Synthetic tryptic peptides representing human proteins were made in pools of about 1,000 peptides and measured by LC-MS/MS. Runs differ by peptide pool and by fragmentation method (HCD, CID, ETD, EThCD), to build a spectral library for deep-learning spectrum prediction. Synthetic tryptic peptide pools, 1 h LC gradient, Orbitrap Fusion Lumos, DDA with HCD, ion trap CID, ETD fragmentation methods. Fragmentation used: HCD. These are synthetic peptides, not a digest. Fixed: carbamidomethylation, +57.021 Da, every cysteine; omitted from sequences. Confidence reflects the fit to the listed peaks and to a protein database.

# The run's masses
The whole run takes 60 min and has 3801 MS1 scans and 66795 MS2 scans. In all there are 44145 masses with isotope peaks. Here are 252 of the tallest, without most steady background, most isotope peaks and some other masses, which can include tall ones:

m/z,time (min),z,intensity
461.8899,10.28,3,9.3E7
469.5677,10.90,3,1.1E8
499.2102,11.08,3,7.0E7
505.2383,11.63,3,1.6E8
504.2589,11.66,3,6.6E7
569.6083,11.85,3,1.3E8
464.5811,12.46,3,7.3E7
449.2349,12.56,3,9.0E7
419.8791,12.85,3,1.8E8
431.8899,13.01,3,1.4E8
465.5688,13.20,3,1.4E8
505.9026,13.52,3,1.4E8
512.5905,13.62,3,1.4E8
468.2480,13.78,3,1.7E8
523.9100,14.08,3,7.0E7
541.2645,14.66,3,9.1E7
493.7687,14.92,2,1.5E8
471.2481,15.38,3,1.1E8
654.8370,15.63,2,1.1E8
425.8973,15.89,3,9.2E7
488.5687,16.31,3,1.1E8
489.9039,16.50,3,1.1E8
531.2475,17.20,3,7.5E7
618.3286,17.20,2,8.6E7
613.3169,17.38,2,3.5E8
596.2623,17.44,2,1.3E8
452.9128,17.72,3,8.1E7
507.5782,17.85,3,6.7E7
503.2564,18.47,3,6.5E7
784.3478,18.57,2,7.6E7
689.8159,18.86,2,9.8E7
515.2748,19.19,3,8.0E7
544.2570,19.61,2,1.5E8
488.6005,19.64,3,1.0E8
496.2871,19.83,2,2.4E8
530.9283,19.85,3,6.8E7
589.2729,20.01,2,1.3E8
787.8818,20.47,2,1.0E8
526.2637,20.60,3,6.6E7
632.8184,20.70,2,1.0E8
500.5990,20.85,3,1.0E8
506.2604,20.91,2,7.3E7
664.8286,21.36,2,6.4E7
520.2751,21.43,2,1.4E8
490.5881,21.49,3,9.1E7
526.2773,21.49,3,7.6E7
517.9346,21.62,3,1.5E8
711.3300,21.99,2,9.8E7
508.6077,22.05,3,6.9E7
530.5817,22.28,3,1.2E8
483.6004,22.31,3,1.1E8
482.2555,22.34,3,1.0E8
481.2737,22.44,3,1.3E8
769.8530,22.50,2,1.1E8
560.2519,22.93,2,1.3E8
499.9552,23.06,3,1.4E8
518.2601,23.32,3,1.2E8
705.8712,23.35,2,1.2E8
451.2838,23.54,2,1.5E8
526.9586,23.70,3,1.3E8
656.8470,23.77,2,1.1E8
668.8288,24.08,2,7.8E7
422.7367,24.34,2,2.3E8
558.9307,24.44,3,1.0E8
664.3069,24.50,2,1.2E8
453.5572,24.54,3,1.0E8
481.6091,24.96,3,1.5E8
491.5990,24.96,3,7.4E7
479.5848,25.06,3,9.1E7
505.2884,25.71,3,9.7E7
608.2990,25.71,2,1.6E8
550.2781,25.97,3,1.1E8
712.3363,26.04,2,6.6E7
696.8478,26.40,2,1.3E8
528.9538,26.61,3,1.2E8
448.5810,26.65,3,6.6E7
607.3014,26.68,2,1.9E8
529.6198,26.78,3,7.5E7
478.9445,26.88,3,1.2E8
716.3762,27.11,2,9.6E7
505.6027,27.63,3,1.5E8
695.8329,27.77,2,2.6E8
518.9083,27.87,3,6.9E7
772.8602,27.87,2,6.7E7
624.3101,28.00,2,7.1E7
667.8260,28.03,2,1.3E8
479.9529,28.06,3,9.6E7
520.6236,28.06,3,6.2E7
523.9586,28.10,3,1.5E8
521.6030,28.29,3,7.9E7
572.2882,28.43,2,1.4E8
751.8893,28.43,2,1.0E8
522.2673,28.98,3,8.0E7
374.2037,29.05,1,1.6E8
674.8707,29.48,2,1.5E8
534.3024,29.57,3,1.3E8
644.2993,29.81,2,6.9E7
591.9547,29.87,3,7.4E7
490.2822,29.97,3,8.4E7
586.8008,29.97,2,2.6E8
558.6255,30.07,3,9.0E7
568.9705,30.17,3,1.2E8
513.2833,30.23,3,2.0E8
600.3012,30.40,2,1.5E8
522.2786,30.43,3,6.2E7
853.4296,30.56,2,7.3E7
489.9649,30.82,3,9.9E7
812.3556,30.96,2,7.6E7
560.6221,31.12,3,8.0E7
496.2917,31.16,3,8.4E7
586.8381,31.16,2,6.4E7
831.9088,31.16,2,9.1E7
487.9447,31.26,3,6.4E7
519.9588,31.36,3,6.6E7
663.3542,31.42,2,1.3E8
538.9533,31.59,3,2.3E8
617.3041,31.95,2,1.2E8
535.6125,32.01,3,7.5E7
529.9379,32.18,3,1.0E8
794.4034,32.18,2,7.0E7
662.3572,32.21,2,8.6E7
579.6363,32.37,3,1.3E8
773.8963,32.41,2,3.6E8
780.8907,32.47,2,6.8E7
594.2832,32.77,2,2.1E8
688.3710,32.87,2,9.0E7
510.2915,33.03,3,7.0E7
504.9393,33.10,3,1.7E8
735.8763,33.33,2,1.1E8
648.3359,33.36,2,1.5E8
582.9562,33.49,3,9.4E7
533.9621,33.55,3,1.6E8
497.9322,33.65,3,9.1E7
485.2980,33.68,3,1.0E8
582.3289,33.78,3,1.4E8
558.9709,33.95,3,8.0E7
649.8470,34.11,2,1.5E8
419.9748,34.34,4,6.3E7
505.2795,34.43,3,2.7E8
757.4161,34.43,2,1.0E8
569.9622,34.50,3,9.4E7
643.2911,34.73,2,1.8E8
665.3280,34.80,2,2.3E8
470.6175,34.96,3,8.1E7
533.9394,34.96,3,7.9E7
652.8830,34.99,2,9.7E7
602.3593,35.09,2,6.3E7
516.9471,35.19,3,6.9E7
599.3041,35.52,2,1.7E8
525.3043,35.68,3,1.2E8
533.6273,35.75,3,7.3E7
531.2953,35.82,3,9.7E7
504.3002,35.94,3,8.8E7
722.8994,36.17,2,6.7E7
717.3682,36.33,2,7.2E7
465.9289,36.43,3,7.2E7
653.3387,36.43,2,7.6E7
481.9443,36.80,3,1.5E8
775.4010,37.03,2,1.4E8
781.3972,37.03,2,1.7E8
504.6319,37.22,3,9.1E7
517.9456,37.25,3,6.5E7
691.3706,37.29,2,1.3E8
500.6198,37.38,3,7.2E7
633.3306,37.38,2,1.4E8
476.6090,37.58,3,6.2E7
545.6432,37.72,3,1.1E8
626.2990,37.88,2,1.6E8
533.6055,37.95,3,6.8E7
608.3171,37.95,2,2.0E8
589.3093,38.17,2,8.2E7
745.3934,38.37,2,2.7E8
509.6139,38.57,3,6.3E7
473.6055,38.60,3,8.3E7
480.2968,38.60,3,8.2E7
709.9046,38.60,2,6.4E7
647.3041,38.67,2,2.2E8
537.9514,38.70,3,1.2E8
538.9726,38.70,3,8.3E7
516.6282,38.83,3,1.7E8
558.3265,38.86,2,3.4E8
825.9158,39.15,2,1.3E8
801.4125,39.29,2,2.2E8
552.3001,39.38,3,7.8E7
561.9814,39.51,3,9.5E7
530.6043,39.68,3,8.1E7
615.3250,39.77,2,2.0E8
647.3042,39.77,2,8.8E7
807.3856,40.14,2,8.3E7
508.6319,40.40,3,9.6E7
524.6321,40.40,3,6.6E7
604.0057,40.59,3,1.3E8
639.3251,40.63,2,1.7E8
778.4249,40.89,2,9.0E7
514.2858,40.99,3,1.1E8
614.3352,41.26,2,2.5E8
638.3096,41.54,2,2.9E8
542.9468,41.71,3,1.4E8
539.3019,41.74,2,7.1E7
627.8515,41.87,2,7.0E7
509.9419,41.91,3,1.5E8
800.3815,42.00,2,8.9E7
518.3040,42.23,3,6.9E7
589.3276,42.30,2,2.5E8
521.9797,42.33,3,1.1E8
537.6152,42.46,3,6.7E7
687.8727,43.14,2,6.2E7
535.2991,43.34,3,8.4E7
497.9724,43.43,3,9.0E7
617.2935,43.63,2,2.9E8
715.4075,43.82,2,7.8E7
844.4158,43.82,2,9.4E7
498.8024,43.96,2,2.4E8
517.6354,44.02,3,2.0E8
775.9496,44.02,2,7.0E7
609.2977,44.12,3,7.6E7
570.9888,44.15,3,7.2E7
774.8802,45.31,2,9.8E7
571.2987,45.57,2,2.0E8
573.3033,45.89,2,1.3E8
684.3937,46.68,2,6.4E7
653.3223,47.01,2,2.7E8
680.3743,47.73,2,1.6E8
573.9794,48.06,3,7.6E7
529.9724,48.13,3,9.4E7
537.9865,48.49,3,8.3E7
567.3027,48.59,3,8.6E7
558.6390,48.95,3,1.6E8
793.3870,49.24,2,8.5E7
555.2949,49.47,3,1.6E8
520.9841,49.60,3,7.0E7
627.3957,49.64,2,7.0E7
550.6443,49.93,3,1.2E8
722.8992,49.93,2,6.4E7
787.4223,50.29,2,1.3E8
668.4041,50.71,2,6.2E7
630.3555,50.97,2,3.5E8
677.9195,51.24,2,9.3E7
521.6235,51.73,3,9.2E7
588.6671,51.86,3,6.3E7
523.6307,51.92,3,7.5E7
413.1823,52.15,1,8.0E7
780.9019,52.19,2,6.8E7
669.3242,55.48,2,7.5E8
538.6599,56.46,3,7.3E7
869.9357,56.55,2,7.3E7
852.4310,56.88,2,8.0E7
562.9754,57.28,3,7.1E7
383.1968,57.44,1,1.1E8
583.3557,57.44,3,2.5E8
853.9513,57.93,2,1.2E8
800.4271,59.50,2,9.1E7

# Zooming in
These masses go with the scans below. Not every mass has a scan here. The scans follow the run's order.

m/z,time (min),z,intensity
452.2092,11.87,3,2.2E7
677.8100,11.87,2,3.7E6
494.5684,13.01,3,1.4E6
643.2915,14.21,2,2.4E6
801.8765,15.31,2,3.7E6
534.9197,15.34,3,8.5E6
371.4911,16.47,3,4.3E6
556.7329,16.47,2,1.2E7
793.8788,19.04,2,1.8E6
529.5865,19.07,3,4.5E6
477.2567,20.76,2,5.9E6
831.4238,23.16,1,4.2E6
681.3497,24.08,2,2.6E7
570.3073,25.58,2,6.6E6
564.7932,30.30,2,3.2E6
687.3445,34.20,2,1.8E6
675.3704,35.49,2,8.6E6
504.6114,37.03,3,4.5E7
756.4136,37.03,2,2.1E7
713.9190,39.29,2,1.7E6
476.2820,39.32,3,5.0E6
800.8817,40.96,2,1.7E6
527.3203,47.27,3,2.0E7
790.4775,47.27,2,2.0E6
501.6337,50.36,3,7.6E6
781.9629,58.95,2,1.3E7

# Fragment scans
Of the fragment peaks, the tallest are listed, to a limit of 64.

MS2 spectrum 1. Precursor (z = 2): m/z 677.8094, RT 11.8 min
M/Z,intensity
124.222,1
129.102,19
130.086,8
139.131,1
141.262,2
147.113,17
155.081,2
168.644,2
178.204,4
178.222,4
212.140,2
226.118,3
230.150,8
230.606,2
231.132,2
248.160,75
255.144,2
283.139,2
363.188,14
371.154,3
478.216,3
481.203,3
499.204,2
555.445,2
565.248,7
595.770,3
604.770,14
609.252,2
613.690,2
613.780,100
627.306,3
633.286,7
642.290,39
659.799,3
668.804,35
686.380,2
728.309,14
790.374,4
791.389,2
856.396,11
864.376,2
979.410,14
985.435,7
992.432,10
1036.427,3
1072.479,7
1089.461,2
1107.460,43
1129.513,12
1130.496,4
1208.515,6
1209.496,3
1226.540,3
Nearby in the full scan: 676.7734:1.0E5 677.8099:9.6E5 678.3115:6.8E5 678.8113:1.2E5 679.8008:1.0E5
Possible sequences:
1. AGPGSEKYSDDTK (prob. 99%)
Peaks accounted for:
613.780 → y(11)++
248.160 → y(2)
1107.460 → b(11)
642.290 → y(12)++
668.804 → precursor-H2O++
129.102 → y(1)-H2O
147.113 → y(1)
728.309 → y(6)
363.188 → y(3)
1129.513 → y(10)
856.396 → y(7)
992.432 → b(10)
130.086 → y(1)-NH3
230.150 → y(2)-H2O
565.248 → y(5)
1072.479 → y(9)
633.286 → y(12)-H2O++
985.435 → y(8)
1208.515 → b(12)
790.374 → b(8)
627.306 → b(7)
226.118 → b(3)
371.154 → int(PGSE)
1226.540 → y(11)
478.216 → y(4)
481.203 → b(6)-H2O
1089.461 → b(11)-H2O
499.204 → b(6)
791.389 → b(8) iso1
231.132 → y(2)-NH3
283.139 → b(4)
255.144 → a(4)
155.081 → int(GP)

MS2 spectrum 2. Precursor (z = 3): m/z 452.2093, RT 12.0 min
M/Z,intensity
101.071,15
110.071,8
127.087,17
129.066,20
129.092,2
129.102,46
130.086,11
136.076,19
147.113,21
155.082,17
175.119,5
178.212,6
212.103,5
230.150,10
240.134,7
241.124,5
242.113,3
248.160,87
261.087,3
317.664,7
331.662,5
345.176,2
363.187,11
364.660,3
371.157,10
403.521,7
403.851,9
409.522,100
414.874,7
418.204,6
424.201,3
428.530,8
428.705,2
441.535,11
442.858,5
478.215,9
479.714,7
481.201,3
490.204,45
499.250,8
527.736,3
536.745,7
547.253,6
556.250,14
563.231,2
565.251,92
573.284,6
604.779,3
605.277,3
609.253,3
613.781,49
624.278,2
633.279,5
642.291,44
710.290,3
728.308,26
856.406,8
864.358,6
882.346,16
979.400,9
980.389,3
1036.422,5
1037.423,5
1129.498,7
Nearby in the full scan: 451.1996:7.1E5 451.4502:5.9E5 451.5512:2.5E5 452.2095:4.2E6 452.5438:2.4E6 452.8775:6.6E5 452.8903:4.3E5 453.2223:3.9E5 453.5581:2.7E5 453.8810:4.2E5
The same neutral mass as scan 1, in a different charge state and at about the same time. The peaks in common include that scan's y(3), y(4), y(5), y(6), y(7), y(10), y(11)++ and y(12)++.
Possible sequences:
1. AGPGSEKYSDDTK (prob. 99%)
Peaks accounted for:
409.522 → y(11)+++
565.251 → y(5)
248.160 → y(2)
613.781 → y(11)++
129.102 → y(1)-H2O
642.291 → y(12)++
728.308 → y(6)
147.113 → y(1)
129.066 → b(2)
136.076 → immonium Y
127.087 → int(GP-CO)
155.082 → int(GP)
101.071 → a(2)
556.250 → y(10)-H2O++
130.086 → y(1)-NH3
363.187 → y(3)
371.157 → int(PGSE)
230.150 → y(2)-H2O
478.215 → y(4)
499.250 → int(PGSEK)
428.530 → y(12)+++
856.406 → y(7)
536.745 → y(9)++
1129.498 → y(10)
212.103 → int(GPG)
633.279 → y(12)-H2O++
242.113 → int(PGS)
527.736 → y(9)-H2O++
481.201 → b(6)-H2O
364.660 → y(6)++
605.277 → y(11)-NH3++
710.290 → y(6)-H2O
428.705 → y(7)++
345.176 → y(3)-H2O

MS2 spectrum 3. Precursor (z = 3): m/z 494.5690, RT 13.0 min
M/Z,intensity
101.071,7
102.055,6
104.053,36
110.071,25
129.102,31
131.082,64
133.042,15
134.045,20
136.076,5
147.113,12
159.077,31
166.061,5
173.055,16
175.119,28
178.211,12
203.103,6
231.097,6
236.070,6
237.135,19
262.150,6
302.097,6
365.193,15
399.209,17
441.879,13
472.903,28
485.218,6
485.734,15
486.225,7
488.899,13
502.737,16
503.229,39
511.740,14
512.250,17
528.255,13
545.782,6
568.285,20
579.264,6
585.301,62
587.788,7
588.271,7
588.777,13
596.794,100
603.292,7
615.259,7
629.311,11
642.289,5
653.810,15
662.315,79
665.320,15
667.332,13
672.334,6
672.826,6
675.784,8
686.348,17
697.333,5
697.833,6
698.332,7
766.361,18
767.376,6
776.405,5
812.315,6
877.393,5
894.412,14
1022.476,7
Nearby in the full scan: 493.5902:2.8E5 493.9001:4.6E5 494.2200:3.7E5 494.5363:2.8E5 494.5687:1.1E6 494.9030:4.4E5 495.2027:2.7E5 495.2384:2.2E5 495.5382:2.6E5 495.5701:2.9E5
Possible sequences:
1. SAMGLQQTHEHSR (prob. 99%)
Peaks accounted for:
596.794 → y(10)++
662.315 → y(11)++
131.082 → a(2)
503.229 → y(8)-NH3++
104.053 → immonium M
159.077 → b(2)
175.119 → y(1)
110.071 → immonium H
568.285 → y(9)++
766.361 → y(6)
399.209 → y(3)
512.250 → y(8)++ iso1
502.737 → y(8)-H2O++
653.810 → y(11)-NH3++
665.320 → y(5)
894.412 → y(7)
511.740 → y(8)++
441.879 → y(11)+++
488.899 → precursor-NH3+++
528.255 → y(4)
587.788 → y(10)-H2O++
1022.476 → y(8)
101.071 → immonium Q
698.332 → b(7)-H2O
102.055 → immonium E
767.376 → y(6) iso1
697.833 → y(12)++
262.150 → y(2)
877.393 → y(7)-NH3

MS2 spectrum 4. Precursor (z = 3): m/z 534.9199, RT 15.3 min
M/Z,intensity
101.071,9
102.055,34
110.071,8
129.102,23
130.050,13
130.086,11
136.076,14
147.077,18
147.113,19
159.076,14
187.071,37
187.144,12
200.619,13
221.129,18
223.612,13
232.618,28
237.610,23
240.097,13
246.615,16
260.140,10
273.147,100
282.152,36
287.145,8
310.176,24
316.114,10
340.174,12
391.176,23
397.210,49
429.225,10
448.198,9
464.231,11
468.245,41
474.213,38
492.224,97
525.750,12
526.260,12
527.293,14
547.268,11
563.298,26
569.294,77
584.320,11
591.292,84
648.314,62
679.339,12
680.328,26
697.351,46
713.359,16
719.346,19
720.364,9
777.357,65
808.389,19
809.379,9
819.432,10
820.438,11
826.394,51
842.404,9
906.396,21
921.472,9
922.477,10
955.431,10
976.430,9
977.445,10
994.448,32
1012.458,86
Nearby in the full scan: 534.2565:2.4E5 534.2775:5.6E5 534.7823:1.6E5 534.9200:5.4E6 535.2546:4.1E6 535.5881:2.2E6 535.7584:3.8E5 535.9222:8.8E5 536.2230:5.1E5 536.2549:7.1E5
Possible sequences:
1. RSM[+15.9949]TVGEEQTASYK (prob. 99%)
Peaks accounted for:
492.224 → b(4)
1012.458 → y(9)
591.292 → b(5)
569.294 → y(5)
777.357 → b(7)
648.314 → b(6)
826.394 → y(7)
397.210 → y(3)
697.351 → y(6)
468.245 → y(4)
474.213 → b(4)-H2O
187.071 → int(GE)
102.055 → immonium E
994.448 → y(9)-H2O
563.298 → a(5)
310.176 → y(2)
237.610 → b(4)-H2O++
391.176 → b(3)
129.102 → y(1)-H2O
906.396 → b(8)
147.113 → y(1)
808.389 → y(7)-H2O
147.077 → y(2)-NH3++
246.615 → b(4)++
713.359 → b(7)-CH4SO
159.076 → int(AS)
527.293 → b(5)-CH4SO
136.076 → immonium Y
679.339 → y(6)-H2O
340.174 → y(6)-H2O++
584.320 → b(6)-CH4SO
130.086 → y(1)-NH3
547.268 → y(10)-H2O++
464.231 → a(4)
955.431 → y(8)
316.114 → int(GEE)
809.379 → y(7)-H2O iso1
101.071 → immonium Q
842.404 → b(8)-CH4SO
287.145 → b(5)-H2O++

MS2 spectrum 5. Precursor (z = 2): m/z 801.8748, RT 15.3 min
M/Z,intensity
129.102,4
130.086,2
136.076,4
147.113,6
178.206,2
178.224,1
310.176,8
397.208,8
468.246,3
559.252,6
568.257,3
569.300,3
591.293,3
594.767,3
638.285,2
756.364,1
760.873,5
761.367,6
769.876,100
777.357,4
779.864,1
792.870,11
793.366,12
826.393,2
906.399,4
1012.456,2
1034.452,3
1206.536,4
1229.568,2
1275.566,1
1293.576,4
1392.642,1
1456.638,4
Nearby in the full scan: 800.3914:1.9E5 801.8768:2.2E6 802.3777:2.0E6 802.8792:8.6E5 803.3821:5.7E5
Same neutral mass as scan 4, at another charge and at about the same time. Shared peaks include that scan's b(7), b(8), y(1), y(2), y(3), y(4), y(7) and y(9).
Possible sequences:
1. RSM[+15.9949]TVGEEQTASYK (prob. 99%)
Peaks accounted for:
769.876 → precursor-CH4SO++
793.366 → precursor-NH3++
792.870 → precursor-H2O++
397.208 → y(3)
310.176 → y(2)
147.113 → y(1)
559.252 → b(10)-H2O++
1206.536 → b(11)
1293.576 → b(12)
129.102 → y(1)-H2O
136.076 → immonium Y
777.357 → b(7)
1456.638 → b(13)
906.399 → b(8)
591.293 → b(5)
1034.452 → b(9)
568.257 → b(10)++
468.246 → y(4)
594.767 → b(11)-H2O++
1229.568 → b(12)-CH4SO
638.285 → b(12)-H2O++
826.393 → y(7)
130.086 → y(1)-NH3
1012.456 → y(9)
1392.642 → b(13)-CH4SO
1275.566 → b(12)-H2O

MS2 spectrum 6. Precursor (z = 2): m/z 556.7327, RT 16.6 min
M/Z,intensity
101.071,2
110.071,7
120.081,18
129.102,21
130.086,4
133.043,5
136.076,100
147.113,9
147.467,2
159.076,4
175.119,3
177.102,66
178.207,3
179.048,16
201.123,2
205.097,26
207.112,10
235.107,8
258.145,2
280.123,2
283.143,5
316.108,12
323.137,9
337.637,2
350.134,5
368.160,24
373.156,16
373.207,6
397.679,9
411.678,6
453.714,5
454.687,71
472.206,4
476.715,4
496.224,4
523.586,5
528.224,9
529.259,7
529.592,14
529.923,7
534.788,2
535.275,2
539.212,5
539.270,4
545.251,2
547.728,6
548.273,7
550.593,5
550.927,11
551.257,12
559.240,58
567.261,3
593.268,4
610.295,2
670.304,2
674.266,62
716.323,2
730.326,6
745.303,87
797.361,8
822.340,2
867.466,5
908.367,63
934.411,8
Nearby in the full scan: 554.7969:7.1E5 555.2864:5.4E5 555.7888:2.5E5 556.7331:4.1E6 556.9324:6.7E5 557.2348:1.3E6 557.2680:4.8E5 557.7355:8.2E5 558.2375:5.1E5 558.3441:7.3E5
Possible sequences:
1. GFYADSRHC (prob. 99%)
Peaks accounted for:
136.076 → immonium Y
745.303 → y(6)
454.687 → y(7)++
177.102 → a(2)
908.367 → y(7)
674.266 → y(5)
559.240 → y(4)
205.097 → b(2)
368.160 → b(3)
120.081 → immonium F
373.156 → y(6)++
179.048 → y(1)
316.108 → y(2)
207.112 → int(YA-CO)
528.224 → y(8)++
934.411 → b(8)
235.107 → int(YA)
797.361 → b(7)
110.071 → immonium H
547.728 → precursor-H2O++
133.043 → immonium C(cam)
350.134 → int(YAD)
472.206 → y(3)
496.224 → int(DSRH)
280.123 → y(4)++
337.637 → y(5)++

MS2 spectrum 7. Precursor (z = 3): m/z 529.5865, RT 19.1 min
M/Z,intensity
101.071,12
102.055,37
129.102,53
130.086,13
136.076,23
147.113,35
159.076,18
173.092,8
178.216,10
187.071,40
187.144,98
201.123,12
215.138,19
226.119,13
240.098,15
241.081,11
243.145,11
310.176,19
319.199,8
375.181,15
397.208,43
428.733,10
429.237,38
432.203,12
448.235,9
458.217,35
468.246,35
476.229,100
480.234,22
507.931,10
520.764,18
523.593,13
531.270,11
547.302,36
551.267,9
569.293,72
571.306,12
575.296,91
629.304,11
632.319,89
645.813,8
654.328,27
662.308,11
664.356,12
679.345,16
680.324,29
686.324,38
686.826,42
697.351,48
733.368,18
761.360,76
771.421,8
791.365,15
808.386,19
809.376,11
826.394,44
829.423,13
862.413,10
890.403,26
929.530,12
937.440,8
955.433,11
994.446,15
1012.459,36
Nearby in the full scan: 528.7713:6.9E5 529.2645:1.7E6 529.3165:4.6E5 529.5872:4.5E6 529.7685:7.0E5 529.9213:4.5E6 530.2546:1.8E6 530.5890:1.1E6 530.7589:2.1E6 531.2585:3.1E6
Against scan 5, this peptide measures about 16.00 Da lighter. Shared peaks include that scan's y(1), y(2), y(3), y(4), y(7) and y(9). Moved by the same mass: that scan's b(5) to 575.296, b(7) to 761.360, b(8) to 890.403.
Possible sequences:
1. RSMTVGEEQTASYK (prob. 99%)
Peaks accounted for:
476.229 → b(4)
575.296 → b(5)
632.319 → b(6)
761.360 → b(7)
569.293 → y(5)
129.102 → y(1)-H2O
697.351 → y(6)
826.394 → y(7)
397.208 → y(3)
187.071 → int(GE)
102.055 → immonium E
547.302 → a(5)
1012.459 → y(9)
147.113 → y(1)
468.246 → y(4)
458.217 → b(4)-H2O
680.324 → y(6)-NH3
890.403 → b(8)
136.076 → immonium Y
808.386 → y(7)-H2O
310.176 → y(2)
159.076 → int(AS)
733.368 → a(7)
679.345 → y(6)-H2O
994.446 → y(9)-H2O
375.181 → b(3)
130.086 → y(1)-NH3
201.123 → int(TV)
101.071 → immonium Q
955.433 → y(8)
809.376 → y(7)-H2O iso1
862.413 → a(8)
448.235 → a(4)
173.092 → int(TA)

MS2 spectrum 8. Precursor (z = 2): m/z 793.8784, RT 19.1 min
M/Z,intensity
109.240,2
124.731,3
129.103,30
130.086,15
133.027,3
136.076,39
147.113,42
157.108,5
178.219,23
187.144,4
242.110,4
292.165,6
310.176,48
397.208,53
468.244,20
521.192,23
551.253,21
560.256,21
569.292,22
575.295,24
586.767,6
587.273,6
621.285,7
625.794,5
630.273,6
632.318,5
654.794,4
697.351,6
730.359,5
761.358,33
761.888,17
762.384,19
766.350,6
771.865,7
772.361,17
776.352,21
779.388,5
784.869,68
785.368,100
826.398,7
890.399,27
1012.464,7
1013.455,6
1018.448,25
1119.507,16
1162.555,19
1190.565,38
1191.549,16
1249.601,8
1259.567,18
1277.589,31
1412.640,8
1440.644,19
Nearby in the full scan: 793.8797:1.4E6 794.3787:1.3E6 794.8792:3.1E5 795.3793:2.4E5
Same neutral mass as scan 7, at another charge and at about the same time. The peaks in common include that scan's y(1), y(2), y(3), y(4), y(5), y(6), y(7) and y(9).
Possible sequences:
1. RSMTVGEEQTASYK (prob. 99%)
Peaks accounted for:
785.368 → precursor-NH3++
784.869 → precursor-H2O++
397.208 → y(3)
310.176 → y(2)
147.113 → y(1)
136.076 → immonium Y
761.358 → b(7)
1277.589 → b(12)
129.103 → y(1)-H2O
890.399 → b(8)
1018.448 → b(9)
575.295 → b(5)
569.292 → y(5)
560.256 → b(10)++
551.253 → b(10)-H2O++
468.244 → y(4)
1440.644 → b(13)
1259.567 → b(12)-H2O
1119.507 → b(10)
130.086 → y(1)-NH3
1412.640 → y(13)-H2O
1012.464 → y(9)
826.398 → y(7)
292.165 → y(2)-H2O
697.351 → y(6)
587.273 → b(11)-NH3++
1013.455 → y(9) iso1
586.767 → b(11)-H2O++
632.318 → b(6)

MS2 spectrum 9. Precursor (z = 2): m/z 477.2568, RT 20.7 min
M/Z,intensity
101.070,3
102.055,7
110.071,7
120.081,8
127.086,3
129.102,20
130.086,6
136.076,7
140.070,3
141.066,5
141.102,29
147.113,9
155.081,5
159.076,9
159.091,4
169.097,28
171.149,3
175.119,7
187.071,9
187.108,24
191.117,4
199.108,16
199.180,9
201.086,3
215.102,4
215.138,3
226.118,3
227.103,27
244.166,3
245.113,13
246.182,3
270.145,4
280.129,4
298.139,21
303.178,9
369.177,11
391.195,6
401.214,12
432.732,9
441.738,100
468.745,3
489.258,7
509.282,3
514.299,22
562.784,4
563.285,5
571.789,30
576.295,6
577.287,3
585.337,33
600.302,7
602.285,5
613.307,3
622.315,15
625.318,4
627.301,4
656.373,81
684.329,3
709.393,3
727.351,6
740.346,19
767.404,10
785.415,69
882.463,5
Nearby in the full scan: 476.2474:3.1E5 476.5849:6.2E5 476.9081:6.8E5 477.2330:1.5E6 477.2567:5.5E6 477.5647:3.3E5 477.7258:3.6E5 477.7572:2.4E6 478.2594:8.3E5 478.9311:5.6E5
Possible sequences:
1. APEAALRPE (prob. 99%)
Peaks accounted for:
441.738 → y(8)++
656.373 → y(6)
785.415 → y(7)
585.337 → y(5)
141.102 → a(2)
169.097 → b(2)
227.103 → y(2)-H2O
514.299 → y(4)
298.139 → b(3)
245.113 → y(2)
401.214 → y(3)
369.177 → b(4)
767.404 → y(7)-H2O
432.732 → y(8)-H2O++
102.055 → immonium E
882.463 → y(8)
280.129 → b(3)-H2O
270.145 → a(3)
468.745 → precursor-NH3++
201.086 → int(EA)
709.393 → b(7)

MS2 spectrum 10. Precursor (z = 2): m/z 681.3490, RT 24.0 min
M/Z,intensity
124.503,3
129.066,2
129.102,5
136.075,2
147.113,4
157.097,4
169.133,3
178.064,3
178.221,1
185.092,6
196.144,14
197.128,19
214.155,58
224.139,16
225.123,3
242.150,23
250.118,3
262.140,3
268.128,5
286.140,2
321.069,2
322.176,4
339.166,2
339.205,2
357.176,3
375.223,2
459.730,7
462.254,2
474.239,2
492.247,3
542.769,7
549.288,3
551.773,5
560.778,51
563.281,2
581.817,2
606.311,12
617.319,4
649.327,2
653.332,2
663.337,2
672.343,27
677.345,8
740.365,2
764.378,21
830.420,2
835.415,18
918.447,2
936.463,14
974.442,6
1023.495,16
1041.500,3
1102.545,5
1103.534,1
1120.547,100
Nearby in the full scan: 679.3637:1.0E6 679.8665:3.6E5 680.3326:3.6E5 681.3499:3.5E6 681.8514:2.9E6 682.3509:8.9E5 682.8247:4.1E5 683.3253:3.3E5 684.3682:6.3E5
Possible sequences:
1. QLPSTASAGSSLDK (prob. 99%)
Peaks accounted for:
1120.547 → y(12)
214.155 → a(2)
560.778 → y(12)++
672.343 → precursor-H2O++
242.150 → b(2)
764.378 → y(8)
835.415 → y(9)
1023.495 → y(11)
224.139 → b(2)-H2O
936.463 → y(10)
606.311 → y(6)
677.345 → y(7)
459.730 → y(10)-H2O++
185.092 → int(PS)
551.773 → y(12)-H2O++
268.128 → int(PST-H2O)
1102.545 → y(12)-H2O
129.102 → y(1)-H2O
157.097 → int(PS-CO)
147.113 → y(1)
617.319 → y(13)++
322.176 → b(3)-NH3
262.140 → y(2)
225.123 → b(2)-NH3
357.176 → int(PSTA)
549.288 → y(5)
286.140 → int(PST)
129.066 → int(AG)
339.205 → b(3)
462.254 → y(4)
375.223 → y(3)
918.447 → y(10)-H2O
1103.534 → y(12)-H2O iso1

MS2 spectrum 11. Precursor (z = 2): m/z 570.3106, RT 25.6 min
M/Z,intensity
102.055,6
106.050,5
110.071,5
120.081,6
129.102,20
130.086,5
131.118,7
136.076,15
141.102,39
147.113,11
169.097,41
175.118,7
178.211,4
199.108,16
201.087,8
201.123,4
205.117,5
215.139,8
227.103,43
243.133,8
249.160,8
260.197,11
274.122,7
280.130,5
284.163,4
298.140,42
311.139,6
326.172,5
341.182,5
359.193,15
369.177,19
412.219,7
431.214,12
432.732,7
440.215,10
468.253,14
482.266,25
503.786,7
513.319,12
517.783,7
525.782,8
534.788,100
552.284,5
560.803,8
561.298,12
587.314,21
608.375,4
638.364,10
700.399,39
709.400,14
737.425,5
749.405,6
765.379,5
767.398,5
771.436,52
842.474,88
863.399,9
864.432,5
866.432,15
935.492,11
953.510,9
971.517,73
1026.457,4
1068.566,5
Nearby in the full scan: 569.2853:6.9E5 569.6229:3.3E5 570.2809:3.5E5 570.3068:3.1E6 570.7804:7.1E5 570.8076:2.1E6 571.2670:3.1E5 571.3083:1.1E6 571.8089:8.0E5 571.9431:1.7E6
Compared with scan 9, the neutral mass is about 186.11 Da heavier. The peaks in common include that scan's b(2), b(3), b(4) and b(7). Moved by the same mass: that scan's y(2) to 431.214 (y(4) here), y(3) to 587.314 (y(5) here), y(4) to 700.399 (y(6) here), y(5) to 771.436 (y(7) here), y(6) to 842.474 (y(8) here).
Possible sequences:
1. APEAALRPEVS (prob. 90%)
Peaks accounted for:
534.788 → y(10)++
842.474 → y(8)
971.517 → y(9)
771.436 → y(7)
227.103 → int(PE)
298.140 → b(3)
169.097 → b(2)
700.399 → y(6)
141.102 → a(2)
482.266 → int(RPEV)
587.314 → y(5)
369.177 → b(4)
199.108 → int(PE-CO)
468.253 → b(9)++
709.400 → b(7)
431.214 → y(4)
561.298 → precursor-H2O++
935.492 → b(9)
638.364 → int(PEAALR)
440.215 → b(5)
953.510 → y(9)-H2O
525.782 → y(10)-H2O++
201.087 → int(EA)
517.783 → b(10)++
412.219 → a(5)
102.055 → immonium E
106.050 → y(1)
205.117 → y(2)
341.182 → a(4)
1068.566 → y(10)
326.172 → int(PEV)
280.130 → b(3)-H2O

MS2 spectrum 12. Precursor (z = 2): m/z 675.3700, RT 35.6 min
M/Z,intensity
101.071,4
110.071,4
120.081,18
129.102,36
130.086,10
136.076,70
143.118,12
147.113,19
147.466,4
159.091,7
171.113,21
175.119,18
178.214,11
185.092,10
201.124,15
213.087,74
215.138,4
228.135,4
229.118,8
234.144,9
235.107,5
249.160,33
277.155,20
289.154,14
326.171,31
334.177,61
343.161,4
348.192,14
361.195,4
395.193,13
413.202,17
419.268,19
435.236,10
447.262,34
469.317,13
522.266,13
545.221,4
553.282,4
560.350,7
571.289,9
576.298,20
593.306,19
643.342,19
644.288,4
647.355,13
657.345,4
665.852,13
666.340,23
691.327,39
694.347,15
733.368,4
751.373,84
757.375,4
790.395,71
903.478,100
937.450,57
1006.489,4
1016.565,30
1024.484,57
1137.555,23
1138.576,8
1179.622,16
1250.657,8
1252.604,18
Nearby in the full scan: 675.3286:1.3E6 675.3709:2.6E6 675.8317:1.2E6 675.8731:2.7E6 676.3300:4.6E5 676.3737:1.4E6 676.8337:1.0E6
Possible sequences:
1. AVYIIVDESNVK (prob. 99%)
Peaks accounted for:
903.478 → b(8)
790.395 → y(7)
136.076 → immonium Y
334.177 → b(3)
691.327 → y(6)
129.102 → y(1)-H2O
447.262 → b(4)
1016.565 → y(9)
171.113 → b(2)
576.298 → y(5)
147.113 → y(1)
419.268 → a(4)
1179.622 → y(10)
143.118 → a(2)
130.086 → y(1)-NH3
560.350 → b(5)

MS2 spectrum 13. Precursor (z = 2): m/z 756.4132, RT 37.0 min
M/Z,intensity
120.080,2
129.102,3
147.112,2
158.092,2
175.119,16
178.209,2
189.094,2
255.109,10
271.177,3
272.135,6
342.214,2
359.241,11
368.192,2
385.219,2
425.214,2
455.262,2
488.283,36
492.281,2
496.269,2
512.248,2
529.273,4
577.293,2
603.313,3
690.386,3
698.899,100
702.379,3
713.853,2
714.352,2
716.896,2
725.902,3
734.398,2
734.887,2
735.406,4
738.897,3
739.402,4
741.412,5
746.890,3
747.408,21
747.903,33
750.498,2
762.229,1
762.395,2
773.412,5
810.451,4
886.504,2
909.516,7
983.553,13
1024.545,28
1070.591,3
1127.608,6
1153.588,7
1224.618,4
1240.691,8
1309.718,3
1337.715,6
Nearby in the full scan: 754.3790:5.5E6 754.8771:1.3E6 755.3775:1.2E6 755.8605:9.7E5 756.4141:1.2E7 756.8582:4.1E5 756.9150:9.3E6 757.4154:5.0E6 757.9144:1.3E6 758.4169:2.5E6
Possible sequences:
1. DRLGSPLAVDEALR (prob. 99%)
Peaks accounted for:
698.899 → y(13)++
488.283 → y(4)
747.903 → precursor-NH3++
1024.545 → b(10)
747.408 → precursor-H2O++
175.119 → y(1)
983.553 → y(9)
359.241 → y(3)
255.109 → b(2)-NH3
1240.691 → y(12)
1153.588 → b(11)
909.516 → b(9)
272.135 → b(2)
1127.608 → y(11)
1337.715 → b(13)
773.412 → y(7)
1224.618 → b(12)
810.451 → b(8)
529.273 → b(5)
1070.591 → y(10)
271.177 → y(2)-NH3
690.386 → y(13)-NH3++
1309.718 → a(13)
603.313 → y(5)
702.379 → y(6)
512.248 → b(5)-NH3
577.293 → b(11)++
368.192 → b(3)-NH3
158.092 → y(1)-NH3
492.281 → y(9)++
425.214 → b(4)-NH3
886.504 → y(8)
385.219 → b(3)
455.262 → b(9)++
342.214 → y(3)-NH3

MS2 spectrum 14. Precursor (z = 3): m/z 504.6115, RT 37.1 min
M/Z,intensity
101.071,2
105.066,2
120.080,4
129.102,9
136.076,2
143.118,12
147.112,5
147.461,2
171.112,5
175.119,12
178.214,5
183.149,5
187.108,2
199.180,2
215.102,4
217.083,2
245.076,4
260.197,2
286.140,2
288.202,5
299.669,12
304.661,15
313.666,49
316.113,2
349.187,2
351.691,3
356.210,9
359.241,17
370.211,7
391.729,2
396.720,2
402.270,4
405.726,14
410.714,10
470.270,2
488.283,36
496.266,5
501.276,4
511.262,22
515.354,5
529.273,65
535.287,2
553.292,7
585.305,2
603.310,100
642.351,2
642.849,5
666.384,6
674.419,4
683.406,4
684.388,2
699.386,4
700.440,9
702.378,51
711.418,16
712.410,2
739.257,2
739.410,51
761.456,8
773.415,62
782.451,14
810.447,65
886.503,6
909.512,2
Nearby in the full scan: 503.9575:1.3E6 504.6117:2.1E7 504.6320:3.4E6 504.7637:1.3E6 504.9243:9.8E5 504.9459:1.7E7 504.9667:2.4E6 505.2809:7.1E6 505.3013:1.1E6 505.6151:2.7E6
Same neutral mass as scan 13, at another charge and at about the same time. Shared peaks include that scan's b(9), y(1), y(3), y(4), y(5), y(6), y(7) and y(8).
Possible sequences:
1. DRLGSPLAVDEALR (prob. 99%)
Peaks accounted for:
603.310 → y(5)
810.447 → b(8)
529.273 → b(5)
773.415 → y(7)
702.378 → y(6)
739.410 → b(7)
313.666 → b(6)++
488.283 → y(4)
511.262 → b(5)-H2O
359.241 → y(3)
711.418 → a(7)
304.661 → b(6)-H2O++
405.726 → b(8)++
782.451 → a(8)
175.119 → y(1)
143.118 → int(LG-CO)
370.211 → b(7)++
886.503 → y(8)
171.112 → int(LG)
288.202 → y(2)
501.276 → a(5)
245.076 → int(DE)
215.102 → int(VD)
351.691 → y(6)++
396.720 → b(8)-H2O++
470.270 → y(4)-H2O
286.140 → int(AVD)
316.113 → int(DEA)
909.512 → b(9)
585.305 → y(5)-H2O
217.083 → int(DE-CO)
712.410 → a(7) iso1
187.108 → int(VD-CO)
Another precursor seems to contribute: EEIKALQGQLAALK [z=3] - y(1) 147.112, y(2) 260.197, y(4) 402.270, y(5) 515.354, b(6) 684.388, y(7) 700.440

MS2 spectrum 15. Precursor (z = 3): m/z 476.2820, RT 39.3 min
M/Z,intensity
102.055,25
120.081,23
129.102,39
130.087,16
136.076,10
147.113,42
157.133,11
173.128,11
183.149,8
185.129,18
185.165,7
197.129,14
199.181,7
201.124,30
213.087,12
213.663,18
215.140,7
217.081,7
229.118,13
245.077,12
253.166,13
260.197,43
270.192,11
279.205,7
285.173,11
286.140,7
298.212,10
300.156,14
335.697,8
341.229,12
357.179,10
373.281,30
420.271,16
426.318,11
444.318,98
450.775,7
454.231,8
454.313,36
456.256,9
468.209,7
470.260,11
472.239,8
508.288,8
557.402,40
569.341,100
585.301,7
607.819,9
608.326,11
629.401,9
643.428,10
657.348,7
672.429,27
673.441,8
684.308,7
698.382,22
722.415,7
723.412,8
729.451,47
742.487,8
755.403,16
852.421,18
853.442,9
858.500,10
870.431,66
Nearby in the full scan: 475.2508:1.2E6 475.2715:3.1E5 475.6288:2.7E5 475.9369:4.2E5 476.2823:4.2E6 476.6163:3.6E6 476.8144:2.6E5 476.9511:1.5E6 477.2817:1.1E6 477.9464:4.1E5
Possible sequences:
1. IRALDEGDIALLK (prob. 99%)
Peaks accounted for:
569.341 → b(5)
444.318 → y(4)
870.431 → b(8)
729.451 → y(7)
260.197 → y(2)
147.113 → y(1)
557.402 → y(5)
129.102 → y(1)-H2O
454.313 → b(4)
373.281 → y(3)
201.124 → int(LD-CO)
672.429 → y(6)
102.055 → immonium E
698.382 → b(6)
185.129 → int(AL)
852.421 → b(8)-H2O
755.403 → b(7)
130.087 → y(1)-NH3
300.156 → int(ALD)
253.166 → b(2)-NH3
229.118 → int(LD)
341.229 → b(3)
245.077 → int(DE)
270.192 → b(2)
426.318 → a(4)
285.173 → b(5)++
157.133 → int(AL-CO)
357.179 → int(GDIA)
298.212 → int(IAL)
858.500 → y(8)
456.256 → int(RALD)
673.441 → y(6) iso1
279.205 → y(5)++
217.081 → int(DE-CO)
286.140 → int(GDI)

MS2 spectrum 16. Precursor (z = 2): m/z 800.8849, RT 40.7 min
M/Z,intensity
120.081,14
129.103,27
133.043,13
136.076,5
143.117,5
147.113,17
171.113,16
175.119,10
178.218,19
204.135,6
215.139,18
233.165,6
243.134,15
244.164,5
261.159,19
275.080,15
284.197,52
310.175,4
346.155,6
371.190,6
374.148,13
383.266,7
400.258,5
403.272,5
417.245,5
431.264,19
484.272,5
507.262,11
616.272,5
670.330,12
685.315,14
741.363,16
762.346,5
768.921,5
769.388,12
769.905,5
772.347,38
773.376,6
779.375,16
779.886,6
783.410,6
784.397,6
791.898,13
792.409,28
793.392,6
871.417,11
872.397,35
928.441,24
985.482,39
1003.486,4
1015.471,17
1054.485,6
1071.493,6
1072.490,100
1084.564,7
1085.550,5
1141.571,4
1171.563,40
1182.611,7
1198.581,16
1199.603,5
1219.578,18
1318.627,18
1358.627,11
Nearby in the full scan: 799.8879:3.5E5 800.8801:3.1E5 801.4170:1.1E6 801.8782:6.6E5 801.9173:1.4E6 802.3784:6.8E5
Possible sequences:
1. LECGGVIMAYCSLK (prob. 99%)
Peaks accounted for:
985.482 → y(8)
872.397 → y(7)
129.103 → y(1)-H2O
215.139 → a(2)
147.113 → y(1)
741.363 → y(6)
1198.581 → y(11)
275.080 → int(CGG)
243.134 → b(2)
133.043 → immonium C(cam)
374.148 → int(CGGV)
670.330 → y(5)
1358.627 → y(12)
507.262 → y(4)
1084.564 → y(9)
1085.550 → y(9) iso1
136.076 → immonium Y
1199.603 → y(11) iso1
616.272 → b(6)
1141.571 → y(10)

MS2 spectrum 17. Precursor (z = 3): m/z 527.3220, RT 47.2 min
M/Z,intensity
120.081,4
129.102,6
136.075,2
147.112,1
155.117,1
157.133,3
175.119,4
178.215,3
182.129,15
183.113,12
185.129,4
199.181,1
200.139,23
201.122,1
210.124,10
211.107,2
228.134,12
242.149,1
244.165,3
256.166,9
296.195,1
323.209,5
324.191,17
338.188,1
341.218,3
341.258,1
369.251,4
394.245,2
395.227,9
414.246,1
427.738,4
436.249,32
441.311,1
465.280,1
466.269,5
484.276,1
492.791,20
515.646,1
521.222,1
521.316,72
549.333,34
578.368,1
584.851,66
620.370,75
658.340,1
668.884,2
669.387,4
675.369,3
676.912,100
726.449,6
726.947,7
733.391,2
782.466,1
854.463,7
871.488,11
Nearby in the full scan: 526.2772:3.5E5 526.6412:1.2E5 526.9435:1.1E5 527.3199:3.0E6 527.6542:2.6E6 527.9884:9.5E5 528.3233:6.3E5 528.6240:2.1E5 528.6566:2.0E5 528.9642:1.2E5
Possible sequences:
1. QVLAALLPVTGRWR (prob. 99%)
Peaks accounted for:
676.912 → y(12)++
620.370 → y(11)++
521.316 → precursor-H2O+++
584.851 → y(10)++
549.333 → y(9)++
436.249 → y(7)++
200.139 → a(2)
492.791 → y(8)++
324.191 → b(3)-NH3
183.113 → int(VT-H2O)
228.134 → b(2)
871.488 → y(7)
210.124 → b(2)-H2O
256.166 → int(LAA)
395.227 → b(4)-NH3
854.463 → y(7)-NH3
726.947 → y(13)++ iso1
726.449 → y(13)++
323.209 → b(3)-H2O
466.269 → b(5)-NH3
427.738 → y(7)-NH3++
185.129 → int(LA)
369.251 → int(LAAL)
175.119 → y(1)
341.218 → b(3)
675.369 → y(5)
157.133 → int(LA-CO)
394.245 → b(4)-H2O
211.107 → b(2)-NH3
578.368 → b(6)-H2O
484.276 → y(8)-NH3++
465.280 → b(5)-H2O
658.340 → y(5)-NH3
201.122 → int(VT)
338.188 → y(5)++
414.246 → int(VTGR)

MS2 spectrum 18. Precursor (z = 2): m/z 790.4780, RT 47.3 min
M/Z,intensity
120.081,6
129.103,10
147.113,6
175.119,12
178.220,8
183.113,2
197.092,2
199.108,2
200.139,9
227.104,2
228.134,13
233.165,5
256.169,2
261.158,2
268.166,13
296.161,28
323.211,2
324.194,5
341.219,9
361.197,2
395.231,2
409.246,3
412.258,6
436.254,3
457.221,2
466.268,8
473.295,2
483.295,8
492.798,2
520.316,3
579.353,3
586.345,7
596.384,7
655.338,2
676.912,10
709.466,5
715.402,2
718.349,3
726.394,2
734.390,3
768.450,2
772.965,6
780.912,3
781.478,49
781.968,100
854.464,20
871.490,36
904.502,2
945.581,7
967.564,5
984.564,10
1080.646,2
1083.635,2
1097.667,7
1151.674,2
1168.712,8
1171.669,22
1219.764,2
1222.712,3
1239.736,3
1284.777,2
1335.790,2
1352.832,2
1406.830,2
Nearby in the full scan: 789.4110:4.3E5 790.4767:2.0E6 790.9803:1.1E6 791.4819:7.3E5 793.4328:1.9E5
The same neutral mass as scan 17, in a different charge state and at about the same time. Recurring here: scan 17's b(2), b(3), y(1), y(7), y(7)++, y(8)++ and y(12)++.
Possible sequences:
1. QVLAALLPVTGRWR (prob. 99%)
Peaks accounted for:
781.968 → precursor-NH3++
781.478 → precursor-H2O++
871.490 → y(7)
854.464 → y(7)-NH3
228.134 → b(2)
175.119 → y(1)
984.564 → y(8)
676.912 → y(12)++
200.139 → a(2)
341.219 → b(3)
466.268 → b(5)-NH3
1168.712 → y(10)
483.295 → b(5)
596.384 → b(6)
1097.667 → y(9)
412.258 → b(4)
967.564 → y(8)-NH3
324.194 → b(3)-NH3
709.466 → b(7)
436.254 → y(7)++
579.353 → b(6)-NH3
1239.736 → y(11)
1222.712 → y(11)-NH3
1352.832 → y(12)
1151.674 → y(10)-NH3
1080.646 → y(9)-NH3
361.197 → y(2)
492.798 → y(8)++
1219.764 → b(12)
1335.790 → y(12)-NH3
395.231 → b(4)-NH3
256.169 → int(LAA)
323.211 → b(3)-H2O

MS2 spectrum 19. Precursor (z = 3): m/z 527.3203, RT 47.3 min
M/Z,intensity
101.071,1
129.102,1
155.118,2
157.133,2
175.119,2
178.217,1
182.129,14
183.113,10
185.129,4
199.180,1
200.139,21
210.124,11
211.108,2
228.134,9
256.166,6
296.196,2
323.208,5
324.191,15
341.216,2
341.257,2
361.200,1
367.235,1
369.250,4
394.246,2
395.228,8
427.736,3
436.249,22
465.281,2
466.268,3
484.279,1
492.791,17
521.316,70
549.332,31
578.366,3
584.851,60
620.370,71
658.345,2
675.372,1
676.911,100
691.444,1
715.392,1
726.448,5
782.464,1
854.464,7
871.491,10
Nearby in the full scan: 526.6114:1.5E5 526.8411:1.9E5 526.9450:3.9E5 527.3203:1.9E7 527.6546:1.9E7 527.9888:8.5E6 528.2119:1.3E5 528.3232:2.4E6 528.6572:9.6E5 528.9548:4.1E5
The same neutral mass as scan 18, at another charge and at about the same time. The peaks in common include scan 18's b(2), b(3), y(1), y(2), y(7), y(7)++, y(8)++ and y(12)++.
Possible sequences:
1. QVLAALLPVTGRWR (prob. 99%)
Peaks accounted for:
676.911 → y(12)++
620.370 → y(11)++
521.316 → precursor-H2O+++
584.851 → y(10)++
549.332 → y(9)++
436.249 → y(7)++
200.139 → a(2)
492.791 → y(8)++
324.191 → b(3)-NH3
210.124 → b(2)-H2O
871.491 → y(7)
228.134 → b(2)
395.228 → b(4)-NH3
854.464 → y(7)-NH3
256.166 → int(LAA)
726.448 → y(13)++
323.208 → b(3)-H2O
369.250 → int(LAAL)
185.129 → int(LA)
466.268 → b(5)-NH3
578.366 → b(6)-H2O
427.736 → y(7)-NH3++
157.133 → int(LA-CO)
341.216 → b(3)
175.119 → y(1)
394.246 → b(4)-H2O
211.108 → b(2)-NH3
465.281 → b(5)-H2O
658.345 → y(5)-NH3
691.444 → b(7)-H2O
675.372 → y(5)
101.071 → a(1)
484.279 → y(8)-NH3++
361.200 → y(2)

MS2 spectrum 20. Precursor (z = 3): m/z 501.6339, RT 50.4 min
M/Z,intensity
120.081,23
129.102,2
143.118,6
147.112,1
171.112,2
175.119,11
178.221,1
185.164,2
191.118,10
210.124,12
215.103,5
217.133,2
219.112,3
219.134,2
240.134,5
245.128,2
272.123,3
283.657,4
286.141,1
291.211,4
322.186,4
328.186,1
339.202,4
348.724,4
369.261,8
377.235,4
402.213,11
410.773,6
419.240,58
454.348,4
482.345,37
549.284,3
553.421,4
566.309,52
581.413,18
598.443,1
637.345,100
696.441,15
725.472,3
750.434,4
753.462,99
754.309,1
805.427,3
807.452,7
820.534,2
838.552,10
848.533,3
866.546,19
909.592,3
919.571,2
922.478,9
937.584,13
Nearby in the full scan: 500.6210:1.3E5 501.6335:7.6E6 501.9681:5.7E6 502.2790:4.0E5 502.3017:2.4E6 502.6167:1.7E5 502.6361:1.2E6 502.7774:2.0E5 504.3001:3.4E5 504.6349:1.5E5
Possible sequences:
1. RLVIVDGIAFPFR (prob. 99%)
Peaks accounted for:
637.345 → y(5)
753.462 → b(7)
419.240 → y(3)
566.309 → y(4)
482.345 → b(4)
120.081 → immonium F
866.546 → b(8)
581.413 → b(5)
696.441 → b(6)
937.584 → b(9)
210.124 → y(3)++
402.213 → y(3)-NH3
175.119 → y(1)
191.118 → int(AF-CO)
838.552 → a(8)
922.478 → y(8)
369.261 → b(3)
807.452 → y(7)
143.118 → int(GI-CO)
215.103 → int(VD)
454.348 → a(4)
283.657 → y(4)++
348.724 → b(6)++
377.235 → b(7)++
322.186 → y(2)
291.211 → b(5)++
553.421 → a(5)
750.434 → y(6)
848.533 → b(8)-H2O
909.592 → a(9)
549.284 → y(4)-NH3
725.472 → a(7)
219.112 → int(AF)
272.123 → int(VDG)
217.133 → int(FP-CO)
245.128 → int(FP)
919.571 → b(9)-H2O
171.112 → int(GI)
328.186 → int(IVD)
286.141 → int(DGI)

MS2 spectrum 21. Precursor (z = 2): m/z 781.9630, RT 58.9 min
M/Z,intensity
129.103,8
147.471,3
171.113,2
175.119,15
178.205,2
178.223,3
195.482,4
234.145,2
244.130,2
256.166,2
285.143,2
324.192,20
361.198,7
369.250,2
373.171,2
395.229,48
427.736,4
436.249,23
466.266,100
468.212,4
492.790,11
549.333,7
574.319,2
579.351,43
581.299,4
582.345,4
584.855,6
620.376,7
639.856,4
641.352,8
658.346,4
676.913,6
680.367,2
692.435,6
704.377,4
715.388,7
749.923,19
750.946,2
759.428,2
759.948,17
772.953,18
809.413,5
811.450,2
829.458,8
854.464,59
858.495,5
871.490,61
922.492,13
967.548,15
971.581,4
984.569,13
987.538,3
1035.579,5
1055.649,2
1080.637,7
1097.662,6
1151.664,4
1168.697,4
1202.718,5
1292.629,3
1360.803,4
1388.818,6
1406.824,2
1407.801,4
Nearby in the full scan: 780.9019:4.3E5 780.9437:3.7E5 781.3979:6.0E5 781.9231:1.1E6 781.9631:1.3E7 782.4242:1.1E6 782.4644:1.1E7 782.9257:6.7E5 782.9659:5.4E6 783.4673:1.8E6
Against scan 19, this peptide measures about 17.03 Da lighter. The peaks in common include scan 19's y(2), y(7), y(7)++, y(8)++, y(9)++, y(10)++, y(11)++ and y(12)++. Shifted by that mass: scan 19's b(3) to 324.192.
Possible sequences:
1. [-17.0265]-QVLAALLPVTGRWR (prob. 99%)
Peaks accounted for:
466.266 → b(5)
871.490 → y(7)
854.464 → y(7)-NH3
395.229 → b(4)
579.351 → b(6)
436.249 → y(7)++
324.192 → b(3)
772.953 → precursor-H2O++
967.548 → y(8)-NH3
175.119 → y(1)
984.569 → y(8)
492.790 → y(8)++
1080.637 → y(9)-NH3
361.198 → y(2)
549.333 → y(9)++
620.376 → y(11)++
1097.662 → y(9)
584.855 → y(10)++
676.913 → y(12)++
1388.818 → b(13)
692.435 → b(7)
1202.718 → b(12)
1151.664 → y(10)-NH3
658.346 → y(5)-NH3
1168.697 → y(10)
427.736 → y(7)-NH3++
1360.803 → a(13)
256.166 → int(LAA)
574.319 → y(4)
369.250 → int(LAAL)

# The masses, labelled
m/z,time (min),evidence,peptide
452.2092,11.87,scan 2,AGPGSEKYSDDTK
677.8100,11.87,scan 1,AGPGSEKYSDDTK
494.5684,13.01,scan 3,SAMGLQQTHEHSR
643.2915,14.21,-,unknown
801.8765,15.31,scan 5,RSM[+15.9949]TVGEEQTASYK
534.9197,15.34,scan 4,RSM[+15.9949]TVGEEQTASYK
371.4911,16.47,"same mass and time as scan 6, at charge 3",GFYADSRHC
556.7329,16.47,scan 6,GFYADSRHC
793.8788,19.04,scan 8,RSMTVGEEQTASYK
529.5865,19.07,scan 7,RSMTVGEEQTASYK
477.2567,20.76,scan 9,APEAALRPE
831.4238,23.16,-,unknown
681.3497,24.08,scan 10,QLPSTASAGSSLDK
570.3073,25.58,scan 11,APEAALRPEVS
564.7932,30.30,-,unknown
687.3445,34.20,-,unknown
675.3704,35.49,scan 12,AVYIIVDESNVK
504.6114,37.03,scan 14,DRLGSPLAVDEALR
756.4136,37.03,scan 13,DRLGSPLAVDEALR
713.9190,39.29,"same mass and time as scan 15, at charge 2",IRALDEGDIALLK
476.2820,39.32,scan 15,IRALDEGDIALLK
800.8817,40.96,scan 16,LECGGVIMAYCSLK
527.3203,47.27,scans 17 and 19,QVLAALLPVTGRWR
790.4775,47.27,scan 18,QVLAALLPVTGRWR
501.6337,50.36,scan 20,RLVIVDGIAFPFR
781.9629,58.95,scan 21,[-17.0265]-QVLAALLPVTGRWR